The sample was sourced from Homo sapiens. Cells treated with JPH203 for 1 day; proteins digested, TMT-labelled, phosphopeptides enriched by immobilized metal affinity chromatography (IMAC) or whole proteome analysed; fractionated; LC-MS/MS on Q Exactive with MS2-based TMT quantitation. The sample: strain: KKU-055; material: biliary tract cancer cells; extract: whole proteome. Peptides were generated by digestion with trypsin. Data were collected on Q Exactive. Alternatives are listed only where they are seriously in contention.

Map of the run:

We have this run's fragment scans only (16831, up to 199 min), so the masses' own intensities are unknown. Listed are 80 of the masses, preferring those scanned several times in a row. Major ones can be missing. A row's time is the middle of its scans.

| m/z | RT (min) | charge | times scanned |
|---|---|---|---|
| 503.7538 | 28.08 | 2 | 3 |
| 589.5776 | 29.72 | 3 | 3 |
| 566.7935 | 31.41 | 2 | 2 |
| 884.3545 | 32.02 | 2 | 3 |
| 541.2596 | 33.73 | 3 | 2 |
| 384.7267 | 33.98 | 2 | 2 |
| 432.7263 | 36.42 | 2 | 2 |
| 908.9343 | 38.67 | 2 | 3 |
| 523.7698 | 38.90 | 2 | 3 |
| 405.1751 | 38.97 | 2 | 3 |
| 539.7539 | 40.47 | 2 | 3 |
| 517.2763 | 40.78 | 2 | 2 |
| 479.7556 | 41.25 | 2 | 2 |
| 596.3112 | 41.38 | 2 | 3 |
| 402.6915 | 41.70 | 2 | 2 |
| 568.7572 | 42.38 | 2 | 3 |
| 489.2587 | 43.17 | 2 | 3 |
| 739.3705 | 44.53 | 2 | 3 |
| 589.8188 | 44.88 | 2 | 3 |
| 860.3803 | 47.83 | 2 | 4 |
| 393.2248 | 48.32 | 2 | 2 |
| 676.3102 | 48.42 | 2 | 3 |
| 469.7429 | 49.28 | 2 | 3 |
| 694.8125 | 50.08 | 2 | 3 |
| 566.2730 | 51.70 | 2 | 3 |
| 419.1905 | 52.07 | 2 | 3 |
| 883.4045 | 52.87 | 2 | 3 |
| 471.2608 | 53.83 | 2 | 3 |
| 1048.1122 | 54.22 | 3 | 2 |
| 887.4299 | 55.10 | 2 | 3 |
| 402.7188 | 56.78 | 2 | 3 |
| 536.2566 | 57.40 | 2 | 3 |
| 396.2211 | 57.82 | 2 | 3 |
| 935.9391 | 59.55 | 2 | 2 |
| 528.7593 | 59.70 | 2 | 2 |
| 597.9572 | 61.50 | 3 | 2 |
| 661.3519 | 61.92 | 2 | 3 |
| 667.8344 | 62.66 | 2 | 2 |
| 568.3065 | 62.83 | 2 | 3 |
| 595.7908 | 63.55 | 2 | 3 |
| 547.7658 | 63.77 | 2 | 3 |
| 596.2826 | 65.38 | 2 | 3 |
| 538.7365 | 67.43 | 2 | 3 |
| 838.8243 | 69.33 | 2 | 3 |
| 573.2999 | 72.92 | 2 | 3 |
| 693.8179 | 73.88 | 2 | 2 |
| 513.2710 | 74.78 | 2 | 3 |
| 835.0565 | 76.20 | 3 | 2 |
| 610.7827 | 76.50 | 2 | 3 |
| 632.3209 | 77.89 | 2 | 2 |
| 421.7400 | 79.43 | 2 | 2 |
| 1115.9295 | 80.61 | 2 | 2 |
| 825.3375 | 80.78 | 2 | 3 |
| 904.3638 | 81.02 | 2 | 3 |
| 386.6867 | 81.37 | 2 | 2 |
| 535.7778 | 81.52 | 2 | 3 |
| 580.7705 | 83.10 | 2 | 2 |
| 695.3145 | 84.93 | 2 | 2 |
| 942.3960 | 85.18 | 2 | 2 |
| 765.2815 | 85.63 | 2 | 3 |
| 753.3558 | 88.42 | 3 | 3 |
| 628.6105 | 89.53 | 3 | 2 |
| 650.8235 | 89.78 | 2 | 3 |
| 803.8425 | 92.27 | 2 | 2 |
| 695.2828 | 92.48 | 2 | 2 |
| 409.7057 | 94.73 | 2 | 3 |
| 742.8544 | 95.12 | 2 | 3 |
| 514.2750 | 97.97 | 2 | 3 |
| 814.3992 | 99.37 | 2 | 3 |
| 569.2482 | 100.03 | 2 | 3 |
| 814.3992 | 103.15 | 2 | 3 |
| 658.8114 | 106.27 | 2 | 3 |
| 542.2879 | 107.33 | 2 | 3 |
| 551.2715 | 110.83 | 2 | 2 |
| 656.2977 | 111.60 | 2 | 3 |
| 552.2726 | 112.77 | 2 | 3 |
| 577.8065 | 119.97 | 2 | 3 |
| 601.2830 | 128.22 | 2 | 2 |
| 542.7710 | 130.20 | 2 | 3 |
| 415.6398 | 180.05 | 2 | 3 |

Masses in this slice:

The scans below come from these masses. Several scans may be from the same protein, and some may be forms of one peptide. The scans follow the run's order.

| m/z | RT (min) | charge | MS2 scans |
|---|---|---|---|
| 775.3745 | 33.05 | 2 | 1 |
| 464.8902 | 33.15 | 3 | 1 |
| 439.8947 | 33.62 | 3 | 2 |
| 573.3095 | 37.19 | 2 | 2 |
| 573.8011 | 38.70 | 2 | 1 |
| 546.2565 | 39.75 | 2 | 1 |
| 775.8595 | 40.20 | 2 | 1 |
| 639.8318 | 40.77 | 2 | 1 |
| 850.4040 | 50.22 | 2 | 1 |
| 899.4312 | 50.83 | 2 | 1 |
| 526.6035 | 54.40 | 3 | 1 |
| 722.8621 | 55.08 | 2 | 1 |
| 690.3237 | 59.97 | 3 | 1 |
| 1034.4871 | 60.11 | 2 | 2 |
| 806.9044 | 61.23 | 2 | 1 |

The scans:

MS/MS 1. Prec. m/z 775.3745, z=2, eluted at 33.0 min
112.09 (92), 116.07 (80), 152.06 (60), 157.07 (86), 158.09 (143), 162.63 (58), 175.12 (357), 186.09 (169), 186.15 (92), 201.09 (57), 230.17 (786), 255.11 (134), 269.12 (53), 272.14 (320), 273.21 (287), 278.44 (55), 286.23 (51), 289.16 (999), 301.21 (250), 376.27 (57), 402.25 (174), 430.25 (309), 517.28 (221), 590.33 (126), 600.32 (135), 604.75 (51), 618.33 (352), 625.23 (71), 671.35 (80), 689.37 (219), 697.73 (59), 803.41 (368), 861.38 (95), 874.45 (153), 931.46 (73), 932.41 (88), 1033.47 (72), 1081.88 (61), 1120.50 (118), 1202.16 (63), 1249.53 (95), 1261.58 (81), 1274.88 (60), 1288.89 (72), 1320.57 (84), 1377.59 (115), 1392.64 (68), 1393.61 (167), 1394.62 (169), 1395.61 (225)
Likeliest peptide: [+229.1629]-AESTANAGQSDNR (confidence 99%)
From: Ankyrin repeat domain-containing protein 17 (ANKRD17, O75179)
Annotated peaks:
112.09  Imm-R-17
158.09  y1-17
175.12  y1
186.09  internal AN
230.17  cleaved tag
272.14  y2-17
273.21  a1
289.16  y2
301.21  b1
402.25  a2
430.25  b2
517.28  b3
590.33  a4
600.32  b4-18
618.33  b4
671.35  b5-18
689.37  b5
803.41  b6
861.38  y8
874.45  b7
931.46  b8
932.41  y9
1033.47  y10
1120.50  y11
1249.53  y12
1261.58  b11

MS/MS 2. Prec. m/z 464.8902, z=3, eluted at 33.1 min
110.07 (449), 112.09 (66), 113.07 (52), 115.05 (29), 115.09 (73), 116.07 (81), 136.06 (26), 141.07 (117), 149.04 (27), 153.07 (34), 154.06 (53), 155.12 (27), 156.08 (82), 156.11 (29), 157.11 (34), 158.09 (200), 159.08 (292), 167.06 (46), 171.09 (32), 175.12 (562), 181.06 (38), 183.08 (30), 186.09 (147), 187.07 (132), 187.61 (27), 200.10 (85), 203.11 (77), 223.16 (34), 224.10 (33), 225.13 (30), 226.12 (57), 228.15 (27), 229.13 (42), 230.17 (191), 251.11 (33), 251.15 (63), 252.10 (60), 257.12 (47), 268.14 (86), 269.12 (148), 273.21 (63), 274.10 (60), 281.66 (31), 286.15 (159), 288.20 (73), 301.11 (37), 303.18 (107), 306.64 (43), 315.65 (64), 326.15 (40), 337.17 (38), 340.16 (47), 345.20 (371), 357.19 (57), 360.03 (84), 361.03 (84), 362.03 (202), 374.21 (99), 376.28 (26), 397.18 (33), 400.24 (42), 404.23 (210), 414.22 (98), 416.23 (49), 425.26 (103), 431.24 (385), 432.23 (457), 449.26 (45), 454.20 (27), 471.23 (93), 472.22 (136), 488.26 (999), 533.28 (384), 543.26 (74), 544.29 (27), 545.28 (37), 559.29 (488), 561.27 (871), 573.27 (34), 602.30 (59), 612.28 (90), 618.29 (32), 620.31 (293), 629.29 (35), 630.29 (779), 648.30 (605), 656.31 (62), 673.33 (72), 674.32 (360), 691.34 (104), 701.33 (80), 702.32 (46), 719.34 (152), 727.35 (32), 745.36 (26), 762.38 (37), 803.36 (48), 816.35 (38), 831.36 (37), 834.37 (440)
Likeliest peptide: [+229.1629]-DSESADAGGAQR (confidence 99%)
From: Sorting nexin-9 (SNX9, Q9Y5X1)
Annotated peaks:
112.09  Imm-R-17
115.05  internal GG
141.07  internal SA-18
157.11  y1-18
158.09  y1-17
159.08  internal SA
175.12  y1
186.09  internal AGG
187.07  internal AD
187.61  y3(2+)
200.10  internal AQ
230.17  cleaved tag
257.12  internal GAQ
274.10  internal SAD
286.15  y2-17
301.11  internal DAGG
303.18  y2
345.20  b1
357.19  y3-17
374.21  y3
404.23  a2
414.22  b2-18
431.24  y4
432.23  b2
471.23  y5-17
488.26  y5
533.28  a3
543.26  b3-18
559.29  y6
561.27  b3
620.31  a4
630.29  b4-18
648.30  b4
656.31  y7-18
674.32  y7
691.34  a5
701.33  b5-18
719.34  b5
727.35  y8-18
745.36  y8
816.35  b6-18
834.37  b6

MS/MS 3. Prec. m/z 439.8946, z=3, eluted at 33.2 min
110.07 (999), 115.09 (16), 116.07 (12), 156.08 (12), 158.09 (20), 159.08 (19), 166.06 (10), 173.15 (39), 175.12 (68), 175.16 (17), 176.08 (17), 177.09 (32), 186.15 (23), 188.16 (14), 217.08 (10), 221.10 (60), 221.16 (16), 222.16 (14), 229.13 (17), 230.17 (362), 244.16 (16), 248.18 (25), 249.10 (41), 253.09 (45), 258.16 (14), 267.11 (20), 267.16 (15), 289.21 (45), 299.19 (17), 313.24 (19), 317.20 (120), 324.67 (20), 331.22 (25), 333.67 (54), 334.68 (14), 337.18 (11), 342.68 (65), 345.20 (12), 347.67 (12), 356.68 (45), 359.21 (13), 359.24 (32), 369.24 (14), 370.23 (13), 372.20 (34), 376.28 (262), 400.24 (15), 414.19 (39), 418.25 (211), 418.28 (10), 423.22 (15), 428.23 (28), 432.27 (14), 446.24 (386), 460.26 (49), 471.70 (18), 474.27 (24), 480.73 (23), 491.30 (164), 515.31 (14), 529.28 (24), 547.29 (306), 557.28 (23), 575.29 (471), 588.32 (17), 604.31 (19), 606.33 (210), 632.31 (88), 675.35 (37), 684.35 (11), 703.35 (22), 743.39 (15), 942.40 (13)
Likeliest peptide: [+229.1629]-SEEHN[+0.9840]DK[+229.1629] (confidence 99%)
From: Arginine/serine-rich coiled-coil protein 2 (RSRC2, Q7L4I2)
Annotated peaks:
110.07  Imm-H
230.17  cleaved tag
249.10  internal EH-18
253.09  internal HN[+0.9840]
267.11  internal EH
289.21  a1
317.20  b1
347.67  b4-18(2+)
356.68  b4(2+)
372.20  y4(2+)
376.28  y1
414.19  b5(2+)
418.25  a2
428.23  b2-18
446.24  b2
471.70  b6(2+)
491.30  y2
547.29  a3
557.28  b3-18
575.29  b3
588.32  y3-18
606.33  y3
743.39  y4
942.40  b6

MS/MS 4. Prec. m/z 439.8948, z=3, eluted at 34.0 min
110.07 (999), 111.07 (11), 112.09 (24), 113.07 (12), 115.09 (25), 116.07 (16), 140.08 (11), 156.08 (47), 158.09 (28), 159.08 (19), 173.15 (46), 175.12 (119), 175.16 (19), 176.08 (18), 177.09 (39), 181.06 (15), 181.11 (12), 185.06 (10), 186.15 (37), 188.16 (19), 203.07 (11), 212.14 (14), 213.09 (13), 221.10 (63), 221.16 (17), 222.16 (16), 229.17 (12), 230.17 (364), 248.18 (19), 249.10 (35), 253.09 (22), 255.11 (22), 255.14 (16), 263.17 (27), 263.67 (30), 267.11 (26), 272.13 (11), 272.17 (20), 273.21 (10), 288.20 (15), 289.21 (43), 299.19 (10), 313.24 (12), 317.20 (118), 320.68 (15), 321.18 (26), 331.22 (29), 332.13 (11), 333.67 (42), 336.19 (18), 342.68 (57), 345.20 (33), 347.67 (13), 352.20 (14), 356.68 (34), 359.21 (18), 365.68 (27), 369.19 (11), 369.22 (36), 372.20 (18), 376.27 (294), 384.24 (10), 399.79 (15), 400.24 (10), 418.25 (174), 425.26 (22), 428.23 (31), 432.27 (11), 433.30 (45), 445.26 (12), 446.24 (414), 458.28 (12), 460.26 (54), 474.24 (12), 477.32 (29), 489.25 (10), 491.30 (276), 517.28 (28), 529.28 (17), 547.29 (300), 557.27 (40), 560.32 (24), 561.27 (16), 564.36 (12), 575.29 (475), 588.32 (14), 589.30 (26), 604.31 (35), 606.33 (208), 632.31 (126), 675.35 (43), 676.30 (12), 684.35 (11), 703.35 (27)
The same precursor as scan 3. Shared peaks include scan 3's b1, b2, b3, b4(2+), y1, y2, y3 and y4(2+).
Likeliest peptide: [+229.1629]-SEEHN[+0.9840]DK[+229.1629] (confidence 99%)
From: Arginine/serine-rich coiled-coil protein 2 (RSRC2, Q7L4I2)
Annotated peaks:
110.07  Imm-H
230.17  cleaved tag
249.10  internal EH-18
253.09  internal HN[+0.9840]
267.11  internal EH
289.21  a1
317.20  b1
347.67  b4-18(2+)
356.68  b4(2+)
372.20  y4(2+)
376.27  y1
418.25  a2
428.23  b2-18
446.24  b2
491.30  y2
547.29  a3
557.27  b3-18
575.29  b3
588.32  y3-18
589.30  y3-17
606.33  y3

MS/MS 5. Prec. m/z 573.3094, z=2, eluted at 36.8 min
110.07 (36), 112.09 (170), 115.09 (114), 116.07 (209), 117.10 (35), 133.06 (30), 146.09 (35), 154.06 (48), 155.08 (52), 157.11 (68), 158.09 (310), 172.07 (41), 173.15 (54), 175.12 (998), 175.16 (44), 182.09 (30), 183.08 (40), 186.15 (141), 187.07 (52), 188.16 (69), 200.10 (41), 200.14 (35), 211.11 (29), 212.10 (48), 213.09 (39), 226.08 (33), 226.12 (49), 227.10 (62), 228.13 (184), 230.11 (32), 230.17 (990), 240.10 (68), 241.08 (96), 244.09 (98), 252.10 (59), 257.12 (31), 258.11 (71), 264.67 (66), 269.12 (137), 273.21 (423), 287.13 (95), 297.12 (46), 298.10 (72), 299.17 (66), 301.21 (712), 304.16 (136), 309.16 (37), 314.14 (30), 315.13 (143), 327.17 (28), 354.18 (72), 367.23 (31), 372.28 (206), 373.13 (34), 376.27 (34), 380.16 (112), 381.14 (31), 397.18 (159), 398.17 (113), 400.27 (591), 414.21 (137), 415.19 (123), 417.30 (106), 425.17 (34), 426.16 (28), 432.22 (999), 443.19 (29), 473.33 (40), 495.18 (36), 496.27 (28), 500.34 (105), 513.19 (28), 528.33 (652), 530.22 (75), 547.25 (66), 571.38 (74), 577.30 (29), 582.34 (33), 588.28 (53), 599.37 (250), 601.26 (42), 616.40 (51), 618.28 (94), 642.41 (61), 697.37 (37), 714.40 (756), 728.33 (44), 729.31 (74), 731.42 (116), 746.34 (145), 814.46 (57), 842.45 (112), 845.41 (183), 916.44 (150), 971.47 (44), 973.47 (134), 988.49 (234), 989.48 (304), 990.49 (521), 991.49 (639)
Likeliest peptide: [+229.1629]-AVQADQER (confidence 99%)
From: Leucine-rich repeat-containing protein 59 (LRRC59, Q96AG4)
Annotated peaks:
112.09  Imm-R-17
157.11  y1-18
158.09  y1-17
175.12  y1
187.07  internal AD
200.10  internal QA
200.14  internal VQ-28
228.13  internal VQ
230.11  internal QE-28
230.17  cleaved tag
240.10  internal QE-18
244.09  internal DQ
258.11  internal QE
273.21  a1
287.13  y2-17
299.17  internal VQA
301.21  b1
304.16  y2
315.13  internal QAD
372.28  a2
373.13  internal DQE
400.27  b2
414.21  y3-18
415.19  y3-17
432.22  y3
443.19  internal QADQ
500.34  a3
528.33  b3
530.22  y4-17
547.25  y4
571.38  a4
582.34  b4-17
599.37  b4
601.26  y5-17
618.28  y5
697.37  b5-17
714.40  b5
728.33  y6-18
729.31  y6-17
746.34  y6
814.46  a6
842.45  b6
845.41  y7

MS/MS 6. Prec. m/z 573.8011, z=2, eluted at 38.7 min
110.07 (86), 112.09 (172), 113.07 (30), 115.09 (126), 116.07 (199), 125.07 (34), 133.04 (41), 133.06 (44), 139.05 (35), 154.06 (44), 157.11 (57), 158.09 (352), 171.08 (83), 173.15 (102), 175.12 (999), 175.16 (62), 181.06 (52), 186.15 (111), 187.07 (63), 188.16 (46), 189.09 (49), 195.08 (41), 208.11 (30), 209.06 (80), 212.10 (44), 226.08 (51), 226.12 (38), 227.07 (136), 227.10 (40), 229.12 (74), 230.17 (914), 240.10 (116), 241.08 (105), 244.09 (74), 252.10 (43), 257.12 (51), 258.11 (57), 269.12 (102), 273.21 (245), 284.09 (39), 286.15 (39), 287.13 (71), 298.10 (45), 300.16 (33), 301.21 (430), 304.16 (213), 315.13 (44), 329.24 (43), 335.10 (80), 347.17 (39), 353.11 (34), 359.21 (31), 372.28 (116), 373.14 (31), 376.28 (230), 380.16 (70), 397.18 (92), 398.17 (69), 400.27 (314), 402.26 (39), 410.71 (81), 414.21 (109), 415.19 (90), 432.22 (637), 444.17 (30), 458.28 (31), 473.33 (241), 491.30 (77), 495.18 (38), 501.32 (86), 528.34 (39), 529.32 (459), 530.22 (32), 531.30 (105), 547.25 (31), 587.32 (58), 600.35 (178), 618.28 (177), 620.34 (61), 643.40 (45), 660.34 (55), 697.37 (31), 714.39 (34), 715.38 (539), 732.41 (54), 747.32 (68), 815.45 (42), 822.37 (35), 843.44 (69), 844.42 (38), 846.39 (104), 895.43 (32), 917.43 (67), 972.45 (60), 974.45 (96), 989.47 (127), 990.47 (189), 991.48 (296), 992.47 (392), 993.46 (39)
Compared with scan 5, this peptide measures about 0.98 Da heavier. The peaks in common include that scan's b1, b2, y1, y2, y3, y4 and y5. Shifted by that mass: scan 5's b3 to 529.32, b4 to 600.35, b5 to 715.38, b6 to 843.44, y6 to 747.32.
Likeliest peptide: [+229.1629]-AVQ[+0.9840]ADQER (confidence 99%)
From: Leucine-rich repeat-containing protein 59 (LRRC59, Q96AG4)
Annotated peaks:
112.09  Imm-R-17
157.11  y1-18
158.09  y1-17
175.12  y1
187.07  internal AD
229.12  internal VQ[+0.9840]
230.17  cleaved tag
240.10  internal QE-18
244.09  internal DQ
258.11  internal QE
273.21  a1
286.15  y2-18
287.13  y2-17
300.16  internal VQ[+0.9840]A
301.21  b1
304.16  y2
315.13  internal ADQ
372.28  a2
373.14  internal DQE
400.27  b2
414.21  y3-18
415.19  y3-17
432.22  y3
444.17  internal Q[+0.9840]ADQ
501.32  a3
529.32  b3
530.22  y4-17
547.25  y4
600.35  b4
618.28  y5
697.37  b5-18
715.38  b5
747.32  y6
815.45  a6
843.44  b6
846.39  y7

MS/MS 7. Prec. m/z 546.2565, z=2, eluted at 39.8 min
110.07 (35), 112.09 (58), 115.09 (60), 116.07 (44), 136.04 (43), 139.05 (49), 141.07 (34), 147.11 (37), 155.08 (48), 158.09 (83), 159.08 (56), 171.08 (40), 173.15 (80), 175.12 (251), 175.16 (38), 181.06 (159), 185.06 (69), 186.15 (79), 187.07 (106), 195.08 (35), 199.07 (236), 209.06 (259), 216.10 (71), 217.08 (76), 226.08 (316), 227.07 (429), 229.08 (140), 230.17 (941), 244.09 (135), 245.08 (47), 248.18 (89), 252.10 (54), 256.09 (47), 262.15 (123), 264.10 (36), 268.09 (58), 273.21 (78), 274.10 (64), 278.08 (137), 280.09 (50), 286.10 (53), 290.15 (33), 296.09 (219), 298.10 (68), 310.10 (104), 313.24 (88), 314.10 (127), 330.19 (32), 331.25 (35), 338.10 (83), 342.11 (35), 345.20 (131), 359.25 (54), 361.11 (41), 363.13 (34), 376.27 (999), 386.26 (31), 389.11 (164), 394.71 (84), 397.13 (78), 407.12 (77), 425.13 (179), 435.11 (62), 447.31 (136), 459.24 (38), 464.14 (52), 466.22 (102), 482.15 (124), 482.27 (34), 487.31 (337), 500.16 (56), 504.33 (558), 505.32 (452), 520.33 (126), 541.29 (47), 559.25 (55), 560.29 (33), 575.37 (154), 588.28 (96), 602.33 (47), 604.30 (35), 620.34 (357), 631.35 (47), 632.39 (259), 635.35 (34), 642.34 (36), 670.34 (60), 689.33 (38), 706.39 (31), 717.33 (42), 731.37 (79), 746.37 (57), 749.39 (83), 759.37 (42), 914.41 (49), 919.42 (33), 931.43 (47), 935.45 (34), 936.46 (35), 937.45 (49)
Likeliest peptide: [+42.0106]-GENEDEK[+229.1629] (confidence 98%)
From: [F-actin]-monooxygenase MICAL2 (MICAL2, O94851) (or a close relative)
Annotated peaks:
229.08  b2
230.17  cleaved tag
359.25  y1-17
376.27  y1
487.31  y2-18
505.32  y2
602.33  y3-18
620.34  y3
731.37  y4-18
749.39  y4

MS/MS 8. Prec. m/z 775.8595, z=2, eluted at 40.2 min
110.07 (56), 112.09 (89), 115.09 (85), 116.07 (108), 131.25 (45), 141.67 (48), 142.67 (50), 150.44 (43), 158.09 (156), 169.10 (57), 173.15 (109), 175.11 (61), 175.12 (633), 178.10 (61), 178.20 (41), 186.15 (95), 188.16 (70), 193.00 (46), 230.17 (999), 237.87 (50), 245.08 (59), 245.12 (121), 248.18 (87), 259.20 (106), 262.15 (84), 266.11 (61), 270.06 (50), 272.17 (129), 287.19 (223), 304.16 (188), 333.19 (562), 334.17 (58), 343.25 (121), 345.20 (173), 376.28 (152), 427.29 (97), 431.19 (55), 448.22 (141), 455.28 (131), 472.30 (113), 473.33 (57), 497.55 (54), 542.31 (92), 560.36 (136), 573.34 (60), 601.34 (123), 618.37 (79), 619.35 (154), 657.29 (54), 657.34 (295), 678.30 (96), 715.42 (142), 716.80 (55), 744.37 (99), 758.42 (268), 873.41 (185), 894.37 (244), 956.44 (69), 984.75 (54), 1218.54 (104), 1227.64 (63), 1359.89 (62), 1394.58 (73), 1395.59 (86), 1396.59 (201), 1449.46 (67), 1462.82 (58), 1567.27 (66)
Likeliest peptide: [+229.1629]-GPASDSETEDASR (confidence 99%)
From: Protein IWS1 homolog (IWS1, Q96ST2)
Annotated peaks:
112.09  Imm-R-17
158.09  y1-17
169.10  internal PA
175.12  y1
230.17  cleaved tag
245.08  internal ED
245.12  y2-17
259.20  a1
262.15  y2
287.19  b1
333.19  y3
427.29  a3
431.19  y4-17
448.22  y4
455.28  b3
542.31  b4
657.34  b5
678.30  y6
744.37  b6
873.41  b7
894.37  y8
956.44  b8-18
1218.54  b10

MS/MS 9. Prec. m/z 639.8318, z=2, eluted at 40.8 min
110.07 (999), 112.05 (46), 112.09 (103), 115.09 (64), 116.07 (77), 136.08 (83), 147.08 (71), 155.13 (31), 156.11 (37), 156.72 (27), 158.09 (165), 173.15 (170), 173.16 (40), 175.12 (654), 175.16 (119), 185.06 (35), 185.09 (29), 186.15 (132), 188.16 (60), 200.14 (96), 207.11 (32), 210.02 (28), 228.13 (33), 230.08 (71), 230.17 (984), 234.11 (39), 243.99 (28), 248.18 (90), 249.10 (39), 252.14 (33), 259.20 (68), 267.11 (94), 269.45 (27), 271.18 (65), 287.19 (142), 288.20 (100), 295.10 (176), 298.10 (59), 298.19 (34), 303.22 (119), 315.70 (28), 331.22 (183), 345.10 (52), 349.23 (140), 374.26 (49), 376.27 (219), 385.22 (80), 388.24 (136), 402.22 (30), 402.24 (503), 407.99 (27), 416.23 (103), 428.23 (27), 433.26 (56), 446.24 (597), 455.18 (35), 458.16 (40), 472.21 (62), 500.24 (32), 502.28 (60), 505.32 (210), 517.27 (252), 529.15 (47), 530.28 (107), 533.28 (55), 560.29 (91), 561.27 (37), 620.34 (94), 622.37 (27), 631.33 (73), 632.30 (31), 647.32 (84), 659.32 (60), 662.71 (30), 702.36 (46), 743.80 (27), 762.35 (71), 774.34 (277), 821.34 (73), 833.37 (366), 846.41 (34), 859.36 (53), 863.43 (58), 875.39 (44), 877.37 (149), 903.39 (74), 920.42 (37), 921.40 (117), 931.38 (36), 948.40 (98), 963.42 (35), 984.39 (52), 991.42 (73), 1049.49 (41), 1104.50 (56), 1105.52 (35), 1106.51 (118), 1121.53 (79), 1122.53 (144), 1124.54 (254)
Compared with scan 7, this peptide measures about 187.15 Da heavier. The peaks in common include that scan's y1, y2 and y3. Moved by the same mass: that scan's b2 to 416.23.
Likeliest peptide: [+229.1629]-GENEDEK[+229.1629] (confidence 98%)
From: [F-actin]-monooxygenase MICAL2 (MICAL2, O94851) (or a close relative)
Annotated peaks:
230.17  cleaved tag
259.20  a1
287.19  b1
376.27  y1
388.24  a2
416.23  b2
502.28  a3
505.32  y2
530.28  b3
620.34  y3
631.33  a4
659.32  b4
774.34  b5
846.41  y5-17
863.43  y5
875.39  a6
903.39  b6

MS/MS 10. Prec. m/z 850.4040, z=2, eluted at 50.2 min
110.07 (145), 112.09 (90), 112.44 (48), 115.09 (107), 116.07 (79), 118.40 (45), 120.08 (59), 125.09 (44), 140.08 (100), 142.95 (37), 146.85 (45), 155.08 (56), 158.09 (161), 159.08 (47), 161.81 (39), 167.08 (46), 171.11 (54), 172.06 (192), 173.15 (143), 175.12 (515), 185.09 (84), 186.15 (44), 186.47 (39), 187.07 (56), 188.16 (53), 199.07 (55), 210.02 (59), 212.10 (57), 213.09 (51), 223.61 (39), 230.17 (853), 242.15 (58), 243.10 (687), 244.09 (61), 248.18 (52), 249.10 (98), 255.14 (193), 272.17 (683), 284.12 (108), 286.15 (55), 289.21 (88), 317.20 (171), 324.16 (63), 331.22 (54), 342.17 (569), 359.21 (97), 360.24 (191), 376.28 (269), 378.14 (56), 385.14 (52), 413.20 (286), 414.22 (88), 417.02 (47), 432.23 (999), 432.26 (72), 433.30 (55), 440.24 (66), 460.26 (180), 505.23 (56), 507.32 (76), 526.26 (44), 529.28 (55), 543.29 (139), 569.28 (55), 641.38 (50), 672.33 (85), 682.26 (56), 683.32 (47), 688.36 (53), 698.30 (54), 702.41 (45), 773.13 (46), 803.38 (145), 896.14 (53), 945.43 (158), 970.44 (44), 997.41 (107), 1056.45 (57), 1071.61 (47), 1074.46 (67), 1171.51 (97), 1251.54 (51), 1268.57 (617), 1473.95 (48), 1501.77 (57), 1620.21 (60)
Likeliest peptide: [+229.1629]-SDPPEGSEEAAEPR (confidence 99%)
From: Cip1-interacting zinc finger protein (CIZ1, Q9ULV3)
Annotated peaks:
112.09  Imm-R-17
158.09  y1-17
175.12  y1
230.17  cleaved tag
255.14  y2-17
272.17  y2
284.12  internal PEG
289.21  a1
317.20  b1
324.16  internal PPE
414.22  b2-18
432.23  b2
526.26  y5-17
529.28  b3
543.29  y5
672.33  y6
945.43  y9
1056.45  y10-18
1171.51  y11
1251.54  y12-17
1268.57  y12

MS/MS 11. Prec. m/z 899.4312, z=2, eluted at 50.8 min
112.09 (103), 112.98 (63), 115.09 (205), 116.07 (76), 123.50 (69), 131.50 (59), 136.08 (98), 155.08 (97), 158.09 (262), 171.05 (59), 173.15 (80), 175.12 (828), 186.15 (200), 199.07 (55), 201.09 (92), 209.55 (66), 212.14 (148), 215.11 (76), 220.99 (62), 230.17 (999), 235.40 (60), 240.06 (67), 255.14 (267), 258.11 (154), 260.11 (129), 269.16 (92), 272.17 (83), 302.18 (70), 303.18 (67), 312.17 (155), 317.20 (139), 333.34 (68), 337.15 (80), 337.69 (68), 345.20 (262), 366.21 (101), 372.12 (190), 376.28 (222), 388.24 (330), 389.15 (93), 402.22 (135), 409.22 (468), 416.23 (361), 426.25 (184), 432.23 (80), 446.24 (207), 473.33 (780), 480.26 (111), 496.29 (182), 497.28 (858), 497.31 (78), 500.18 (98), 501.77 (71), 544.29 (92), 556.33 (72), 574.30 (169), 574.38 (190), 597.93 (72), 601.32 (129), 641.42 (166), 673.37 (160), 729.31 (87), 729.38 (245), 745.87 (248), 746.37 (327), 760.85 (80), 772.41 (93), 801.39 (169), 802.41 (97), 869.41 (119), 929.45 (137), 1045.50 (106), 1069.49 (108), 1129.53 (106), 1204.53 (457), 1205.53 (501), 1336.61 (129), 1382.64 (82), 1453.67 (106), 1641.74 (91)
Likeliest peptide: [+229.1629]-GEAGGQAEAEGDAPGPR (confidence 99%)
From: Cell growth regulator with EF hand domain protein 1 (CGREF1, Q99674)
Annotated peaks:
112.09  Imm-R-17
158.09  y1-17
175.12  y1
230.17  cleaved tag
255.14  y2-17
258.11  internal EAG
272.17  y2
312.17  y3-17
388.24  a2
409.22  y4-17
416.23  b2
426.25  y4
480.26  y5-17
497.28  y5
544.29  b4
601.32  b5
729.38  b6
869.41  y9
929.45  b8
1069.49  y11
1129.53  b10
1382.64  y15

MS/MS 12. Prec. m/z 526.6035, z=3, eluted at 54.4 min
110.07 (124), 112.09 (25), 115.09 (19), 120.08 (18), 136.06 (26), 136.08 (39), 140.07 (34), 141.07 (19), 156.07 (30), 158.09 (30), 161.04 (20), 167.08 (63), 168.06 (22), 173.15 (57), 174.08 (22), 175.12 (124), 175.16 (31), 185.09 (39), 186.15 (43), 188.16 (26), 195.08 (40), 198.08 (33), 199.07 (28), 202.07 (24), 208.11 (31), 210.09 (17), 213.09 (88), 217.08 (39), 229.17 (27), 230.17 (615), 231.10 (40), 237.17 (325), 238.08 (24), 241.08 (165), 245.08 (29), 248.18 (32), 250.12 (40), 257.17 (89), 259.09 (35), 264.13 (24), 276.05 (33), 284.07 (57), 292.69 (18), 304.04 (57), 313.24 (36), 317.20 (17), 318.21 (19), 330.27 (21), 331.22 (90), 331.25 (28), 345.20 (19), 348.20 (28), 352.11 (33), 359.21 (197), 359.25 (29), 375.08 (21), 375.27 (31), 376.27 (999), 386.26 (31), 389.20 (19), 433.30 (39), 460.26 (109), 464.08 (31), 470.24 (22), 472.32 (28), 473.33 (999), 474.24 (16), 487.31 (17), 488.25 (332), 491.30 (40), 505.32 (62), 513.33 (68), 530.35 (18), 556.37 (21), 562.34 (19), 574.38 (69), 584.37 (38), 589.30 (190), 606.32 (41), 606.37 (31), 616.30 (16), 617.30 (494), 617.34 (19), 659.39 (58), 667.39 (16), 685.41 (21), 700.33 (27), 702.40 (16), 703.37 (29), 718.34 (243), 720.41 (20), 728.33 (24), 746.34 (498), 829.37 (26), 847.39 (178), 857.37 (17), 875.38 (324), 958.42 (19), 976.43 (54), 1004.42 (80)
Likeliest peptide: [+229.1629]-EEEEEETPK[+229.1629] (confidence 99%)
From: DNA ligase 1 (LIG1, P18858)
Annotated peaks:
213.09  internal ET-18
230.17  cleaved tag
231.10  internal ET
237.17  y2(2+)
241.08  internal EE-18
259.09  internal EE
331.22  a1
359.21  b1
359.25  y1-17
376.27  y1
460.26  a2
470.24  b2-18
473.33  y2
488.25  b2
556.37  y3-18
574.38  y3
589.30  a3
617.30  b3
685.41  y4-18
718.34  a4
728.33  b4-18
746.34  b4
847.39  a5
857.37  b5-18
875.38  b5
976.43  a6
1004.42  b6

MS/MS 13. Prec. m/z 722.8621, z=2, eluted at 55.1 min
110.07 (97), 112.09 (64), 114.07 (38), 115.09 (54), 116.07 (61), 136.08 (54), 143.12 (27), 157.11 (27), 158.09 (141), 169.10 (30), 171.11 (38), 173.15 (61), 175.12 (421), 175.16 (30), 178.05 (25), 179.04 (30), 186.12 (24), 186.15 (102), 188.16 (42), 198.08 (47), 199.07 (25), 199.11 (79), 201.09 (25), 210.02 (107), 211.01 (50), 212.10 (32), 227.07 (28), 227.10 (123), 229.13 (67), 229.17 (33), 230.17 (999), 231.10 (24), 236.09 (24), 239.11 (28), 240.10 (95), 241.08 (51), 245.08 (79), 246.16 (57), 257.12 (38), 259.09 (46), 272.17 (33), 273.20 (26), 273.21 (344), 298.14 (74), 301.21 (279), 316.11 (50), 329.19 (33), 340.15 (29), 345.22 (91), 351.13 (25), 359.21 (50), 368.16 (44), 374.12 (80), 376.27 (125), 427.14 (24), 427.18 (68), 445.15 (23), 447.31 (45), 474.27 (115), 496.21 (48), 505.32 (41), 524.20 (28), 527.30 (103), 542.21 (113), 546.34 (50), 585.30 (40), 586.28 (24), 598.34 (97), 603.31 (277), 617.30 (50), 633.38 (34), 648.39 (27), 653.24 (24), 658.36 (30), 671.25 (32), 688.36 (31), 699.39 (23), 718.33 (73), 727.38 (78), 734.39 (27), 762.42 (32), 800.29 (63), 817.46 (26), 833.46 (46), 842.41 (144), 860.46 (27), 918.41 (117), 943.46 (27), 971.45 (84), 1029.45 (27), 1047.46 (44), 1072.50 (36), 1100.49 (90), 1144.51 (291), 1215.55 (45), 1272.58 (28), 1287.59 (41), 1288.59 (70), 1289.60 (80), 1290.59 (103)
Likeliest peptide: [+229.1629]-APEAEDEEVAR (confidence 99%)
From: Retinol dehydrogenase 13 (RDH13, Q8NBN7)
Annotated peaks:
112.09  Imm-R-17
157.11  y1-18
158.09  y1-17
175.12  y1
229.13  y2-17
230.17  cleaved tag
246.16  y2
273.21  a1
298.14  internal PEA
301.21  b1
316.11  internal AED
345.22  y3
374.12  internal EDE
427.18  internal PEAE
445.15  internal EAED
474.27  y4
527.30  b3
542.21  internal PEAED
585.30  y5-18
586.28  y5-17
598.34  b4
603.31  y5
671.25  internal PEAEDE
699.39  a5
718.33  y6
727.38  b5
842.41  b6
918.41  y8
943.46  a7
971.45  b7
1029.45  y9-18
1047.46  y9
1072.50  a8
1100.49  b8
1144.51  y10

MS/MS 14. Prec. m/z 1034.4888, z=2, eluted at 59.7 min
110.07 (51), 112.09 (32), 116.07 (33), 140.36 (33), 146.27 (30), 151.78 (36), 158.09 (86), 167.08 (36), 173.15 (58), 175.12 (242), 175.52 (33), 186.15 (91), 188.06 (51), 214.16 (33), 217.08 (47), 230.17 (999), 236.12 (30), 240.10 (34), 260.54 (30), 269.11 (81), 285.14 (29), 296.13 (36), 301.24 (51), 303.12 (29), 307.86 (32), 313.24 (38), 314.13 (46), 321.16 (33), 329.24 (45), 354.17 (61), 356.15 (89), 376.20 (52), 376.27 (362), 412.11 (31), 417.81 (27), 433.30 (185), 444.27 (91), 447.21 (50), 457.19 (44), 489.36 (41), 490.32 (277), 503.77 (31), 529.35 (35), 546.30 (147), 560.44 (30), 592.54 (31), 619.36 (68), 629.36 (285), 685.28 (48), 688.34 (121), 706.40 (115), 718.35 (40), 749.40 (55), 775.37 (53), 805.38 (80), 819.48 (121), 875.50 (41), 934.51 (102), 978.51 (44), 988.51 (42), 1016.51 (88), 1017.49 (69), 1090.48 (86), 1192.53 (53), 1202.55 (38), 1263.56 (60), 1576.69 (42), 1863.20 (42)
Likeliest peptide: [+229.1629]-VDEDSAEDTQSNDGK[+229.1629] (confidence 99%)
From: STE20-like serine/threonine-protein kinase (SLK, Q9H2G2)
Annotated peaks:
230.17  cleaved tag
301.24  a1
329.24  b1
376.27  y1
433.30  y2
444.27  b2
688.34  b4
749.40  y5
775.37  b5
978.51  y7
1090.48  b8

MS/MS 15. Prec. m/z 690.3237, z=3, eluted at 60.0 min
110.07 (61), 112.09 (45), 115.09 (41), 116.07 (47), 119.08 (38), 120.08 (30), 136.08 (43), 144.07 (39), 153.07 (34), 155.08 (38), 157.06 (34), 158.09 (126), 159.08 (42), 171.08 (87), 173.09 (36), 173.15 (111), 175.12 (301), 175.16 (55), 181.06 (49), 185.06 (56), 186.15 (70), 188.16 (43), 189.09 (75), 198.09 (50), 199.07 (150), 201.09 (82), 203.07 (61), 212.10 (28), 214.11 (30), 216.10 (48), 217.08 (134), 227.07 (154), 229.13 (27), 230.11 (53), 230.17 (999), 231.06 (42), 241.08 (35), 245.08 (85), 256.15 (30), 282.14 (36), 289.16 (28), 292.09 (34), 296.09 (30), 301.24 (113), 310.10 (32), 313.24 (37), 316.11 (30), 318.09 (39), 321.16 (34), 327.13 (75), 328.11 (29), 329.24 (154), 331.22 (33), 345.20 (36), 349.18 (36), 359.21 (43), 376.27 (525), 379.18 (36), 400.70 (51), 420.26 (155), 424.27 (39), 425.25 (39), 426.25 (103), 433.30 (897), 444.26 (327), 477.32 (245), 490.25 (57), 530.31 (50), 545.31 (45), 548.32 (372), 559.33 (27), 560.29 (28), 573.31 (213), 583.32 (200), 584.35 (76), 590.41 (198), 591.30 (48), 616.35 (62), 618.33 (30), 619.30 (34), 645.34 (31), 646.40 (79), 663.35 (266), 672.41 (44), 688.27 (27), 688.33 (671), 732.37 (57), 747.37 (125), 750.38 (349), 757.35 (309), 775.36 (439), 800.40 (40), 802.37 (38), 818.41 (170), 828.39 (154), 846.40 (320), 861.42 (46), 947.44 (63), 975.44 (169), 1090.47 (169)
Relative to scan 14, the neutral mass is about 0.99 Da heavier. Shared peaks include scan 14's b1, b2, b4, b5, b8, y1 and y2. Shifted by that mass: that scan's y5 to 750.38.
Likeliest peptide: [+229.1629]-VDEDSAEDTQSN[+0.9840]DGK[+229.1629] (confidence 99%)
From: STE20-like serine/threonine-protein kinase (SLK, Q9H2G2)
Annotated peaks:
159.08  internal SA
173.09  internal AE-28
185.06  internal DS-18
189.09  internal DT-28
198.09  internal QS-18
199.07  internal DT-18
201.09  internal AE
203.07  internal DS
212.10  internal TQ-18
216.10  internal QS
217.08  internal DT
227.07  internal DE-18
230.11  internal TQ
230.17  cleaved tag
231.06  internal N[+0.9840]D
245.08  internal DE
301.24  a1
316.11  internal AED
318.09  internal SN[+0.9840]D
329.24  b1
376.27  y1
433.30  y2
444.26  b2
530.31  y3-18
545.31  a3
548.32  y3
573.31  b3
645.34  y4-18
663.35  y4
688.33  b4
732.37  y5-18
747.37  a5
750.38  y5
757.35  b5-18
775.36  b5
818.41  a6
828.39  b6-18
846.40  b6
861.42  y6-17
947.44  a7
975.44  b7
1090.47  b8

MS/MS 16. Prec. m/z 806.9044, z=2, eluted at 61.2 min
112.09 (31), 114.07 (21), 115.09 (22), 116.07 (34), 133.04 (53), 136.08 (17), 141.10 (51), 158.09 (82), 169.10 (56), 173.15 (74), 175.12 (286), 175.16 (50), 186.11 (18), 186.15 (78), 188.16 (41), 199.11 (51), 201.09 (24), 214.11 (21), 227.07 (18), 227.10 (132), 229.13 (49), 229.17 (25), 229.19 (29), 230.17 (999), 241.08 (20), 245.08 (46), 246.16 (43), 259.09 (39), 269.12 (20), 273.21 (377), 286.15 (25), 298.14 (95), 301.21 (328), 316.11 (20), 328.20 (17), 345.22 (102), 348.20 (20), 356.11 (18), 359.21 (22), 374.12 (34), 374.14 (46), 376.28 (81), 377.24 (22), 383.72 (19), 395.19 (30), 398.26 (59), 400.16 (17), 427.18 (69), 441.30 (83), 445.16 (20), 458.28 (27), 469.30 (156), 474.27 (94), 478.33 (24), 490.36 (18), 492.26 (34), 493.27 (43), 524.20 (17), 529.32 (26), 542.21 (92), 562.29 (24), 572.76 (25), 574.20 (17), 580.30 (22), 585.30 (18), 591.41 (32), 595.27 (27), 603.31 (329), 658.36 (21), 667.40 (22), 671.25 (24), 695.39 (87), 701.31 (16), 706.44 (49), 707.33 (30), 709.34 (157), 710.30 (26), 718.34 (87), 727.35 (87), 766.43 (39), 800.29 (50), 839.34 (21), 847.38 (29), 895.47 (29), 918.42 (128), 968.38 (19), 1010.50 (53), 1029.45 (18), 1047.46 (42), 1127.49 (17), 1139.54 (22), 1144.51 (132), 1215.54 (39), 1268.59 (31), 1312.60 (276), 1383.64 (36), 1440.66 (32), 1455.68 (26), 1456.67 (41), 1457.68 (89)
Relative to scan 13, the neutral mass is about 168.08 Da heavier. Recurring here: scan 13's y2, y3, y4, y5, y6, y8, y9 and y10. Moved by the same mass: scan 13's b3 to 695.39 (b5 here), b4 to 766.43 (b6 here), b5 to 895.47 (b7 here), b6 to 1010.50 (b8 here), b7 to 1139.54 (b9 here).
Likeliest peptide: [+229.1629]-APAPEAEDEEVAR (confidence 99%)
From: Retinol dehydrogenase 13 (RDH13, Q8NBN7)
Annotated peaks:
112.09  Imm-R-17
141.10  internal PA-28
158.09  y1-17
169.10  internal PA
175.12  y1
199.11  internal PE-28
201.09  internal EA
227.07  internal ED-18
227.10  internal PE
229.13  y2-17
230.17  cleaved tag
241.08  internal EE-18
245.08  internal ED
246.16  y2
259.09  internal EE
273.21  a1
298.14  internal APE
301.21  b1
316.11  internal AED
328.20  y3-17
345.22  y3
356.11  internal EDE-18
374.12  internal EDE
395.19  internal PAPE
398.26  b2
427.18  internal PEAE
441.30  a3
445.16  internal EAED
469.30  b3
474.27  y4
542.21  internal PEAED
572.76  y10(2+)
585.30  y5-18
595.27  internal PAPEAE
603.31  y5
667.40  a5
671.25  internal PEAEDE
695.39  b5
701.31  y6-17
718.34  y6
766.43  b6
847.38  y7
895.47  b7
918.42  y8
1010.50  b8
1029.45  y9-18
1047.46  y9
1127.49  y10-17
1139.54  b9
1144.51  y10
1215.54  y11
1268.59  b10
1312.60  y12

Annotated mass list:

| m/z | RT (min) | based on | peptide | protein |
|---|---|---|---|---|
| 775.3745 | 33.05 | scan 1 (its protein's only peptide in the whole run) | [+229.1629]-AESTANAGQSDNR | ANKRD17 (rests on one peptide) |
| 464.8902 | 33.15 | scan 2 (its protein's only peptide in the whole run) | [+229.1629]-DSESADAGGAQR | SNX9 (rests on one peptide) |
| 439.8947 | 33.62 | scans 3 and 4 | [+229.1629]-SEEHN[+0.9840]DK[+229.1629] | RSRC2 |
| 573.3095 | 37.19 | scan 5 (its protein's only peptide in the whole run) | [+229.1629]-AVQADQER | LRRC59 (rests on one peptide) |
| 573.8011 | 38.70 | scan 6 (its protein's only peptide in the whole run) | [+229.1629]-AVQ[+0.9840]ADQER | LRRC59 (rests on one peptide) |
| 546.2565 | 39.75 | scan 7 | [+42.0106]-GENEDEK[+229.1629] | MICAL2 (or a close relative) |
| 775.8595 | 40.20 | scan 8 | [+229.1629]-GPASDSETEDASR | IWS1 |
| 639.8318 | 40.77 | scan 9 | [+229.1629]-GENEDEK[+229.1629] | MICAL2 (or a close relative) |
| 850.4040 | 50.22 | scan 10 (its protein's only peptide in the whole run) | [+229.1629]-SDPPEGSEEAAEPR | CIZ1 (rests on one peptide) |
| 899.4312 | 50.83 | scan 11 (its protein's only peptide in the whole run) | [+229.1629]-GEAGGQAEAEGDAPGPR | CGREF1 (rests on one peptide) |
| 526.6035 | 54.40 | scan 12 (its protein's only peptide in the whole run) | [+229.1629]-EEEEEETPK[+229.1629] | LIG1 (rests on one peptide) |
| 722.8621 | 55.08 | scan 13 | [+229.1629]-APEAEDEEVAR | RDH13 |
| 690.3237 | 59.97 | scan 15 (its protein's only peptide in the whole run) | [+229.1629]-VDEDSAEDTQSN[+0.9840]DGK[+229.1629] | SLK (rests on one peptide) |
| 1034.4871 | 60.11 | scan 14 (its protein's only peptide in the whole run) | [+229.1629]-VDEDSAEDTQSNDGK[+229.1629] | SLK (rests on one peptide) |
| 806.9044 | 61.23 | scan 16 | [+229.1629]-APAPEAEDEEVAR | RDH13 |

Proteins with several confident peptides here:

- Scans 13 and 16: 2 peptides of Retinol dehydrogenase 13 (RDH13, Q8NBN7). These scans cover residues 295-307 of its 331 residues.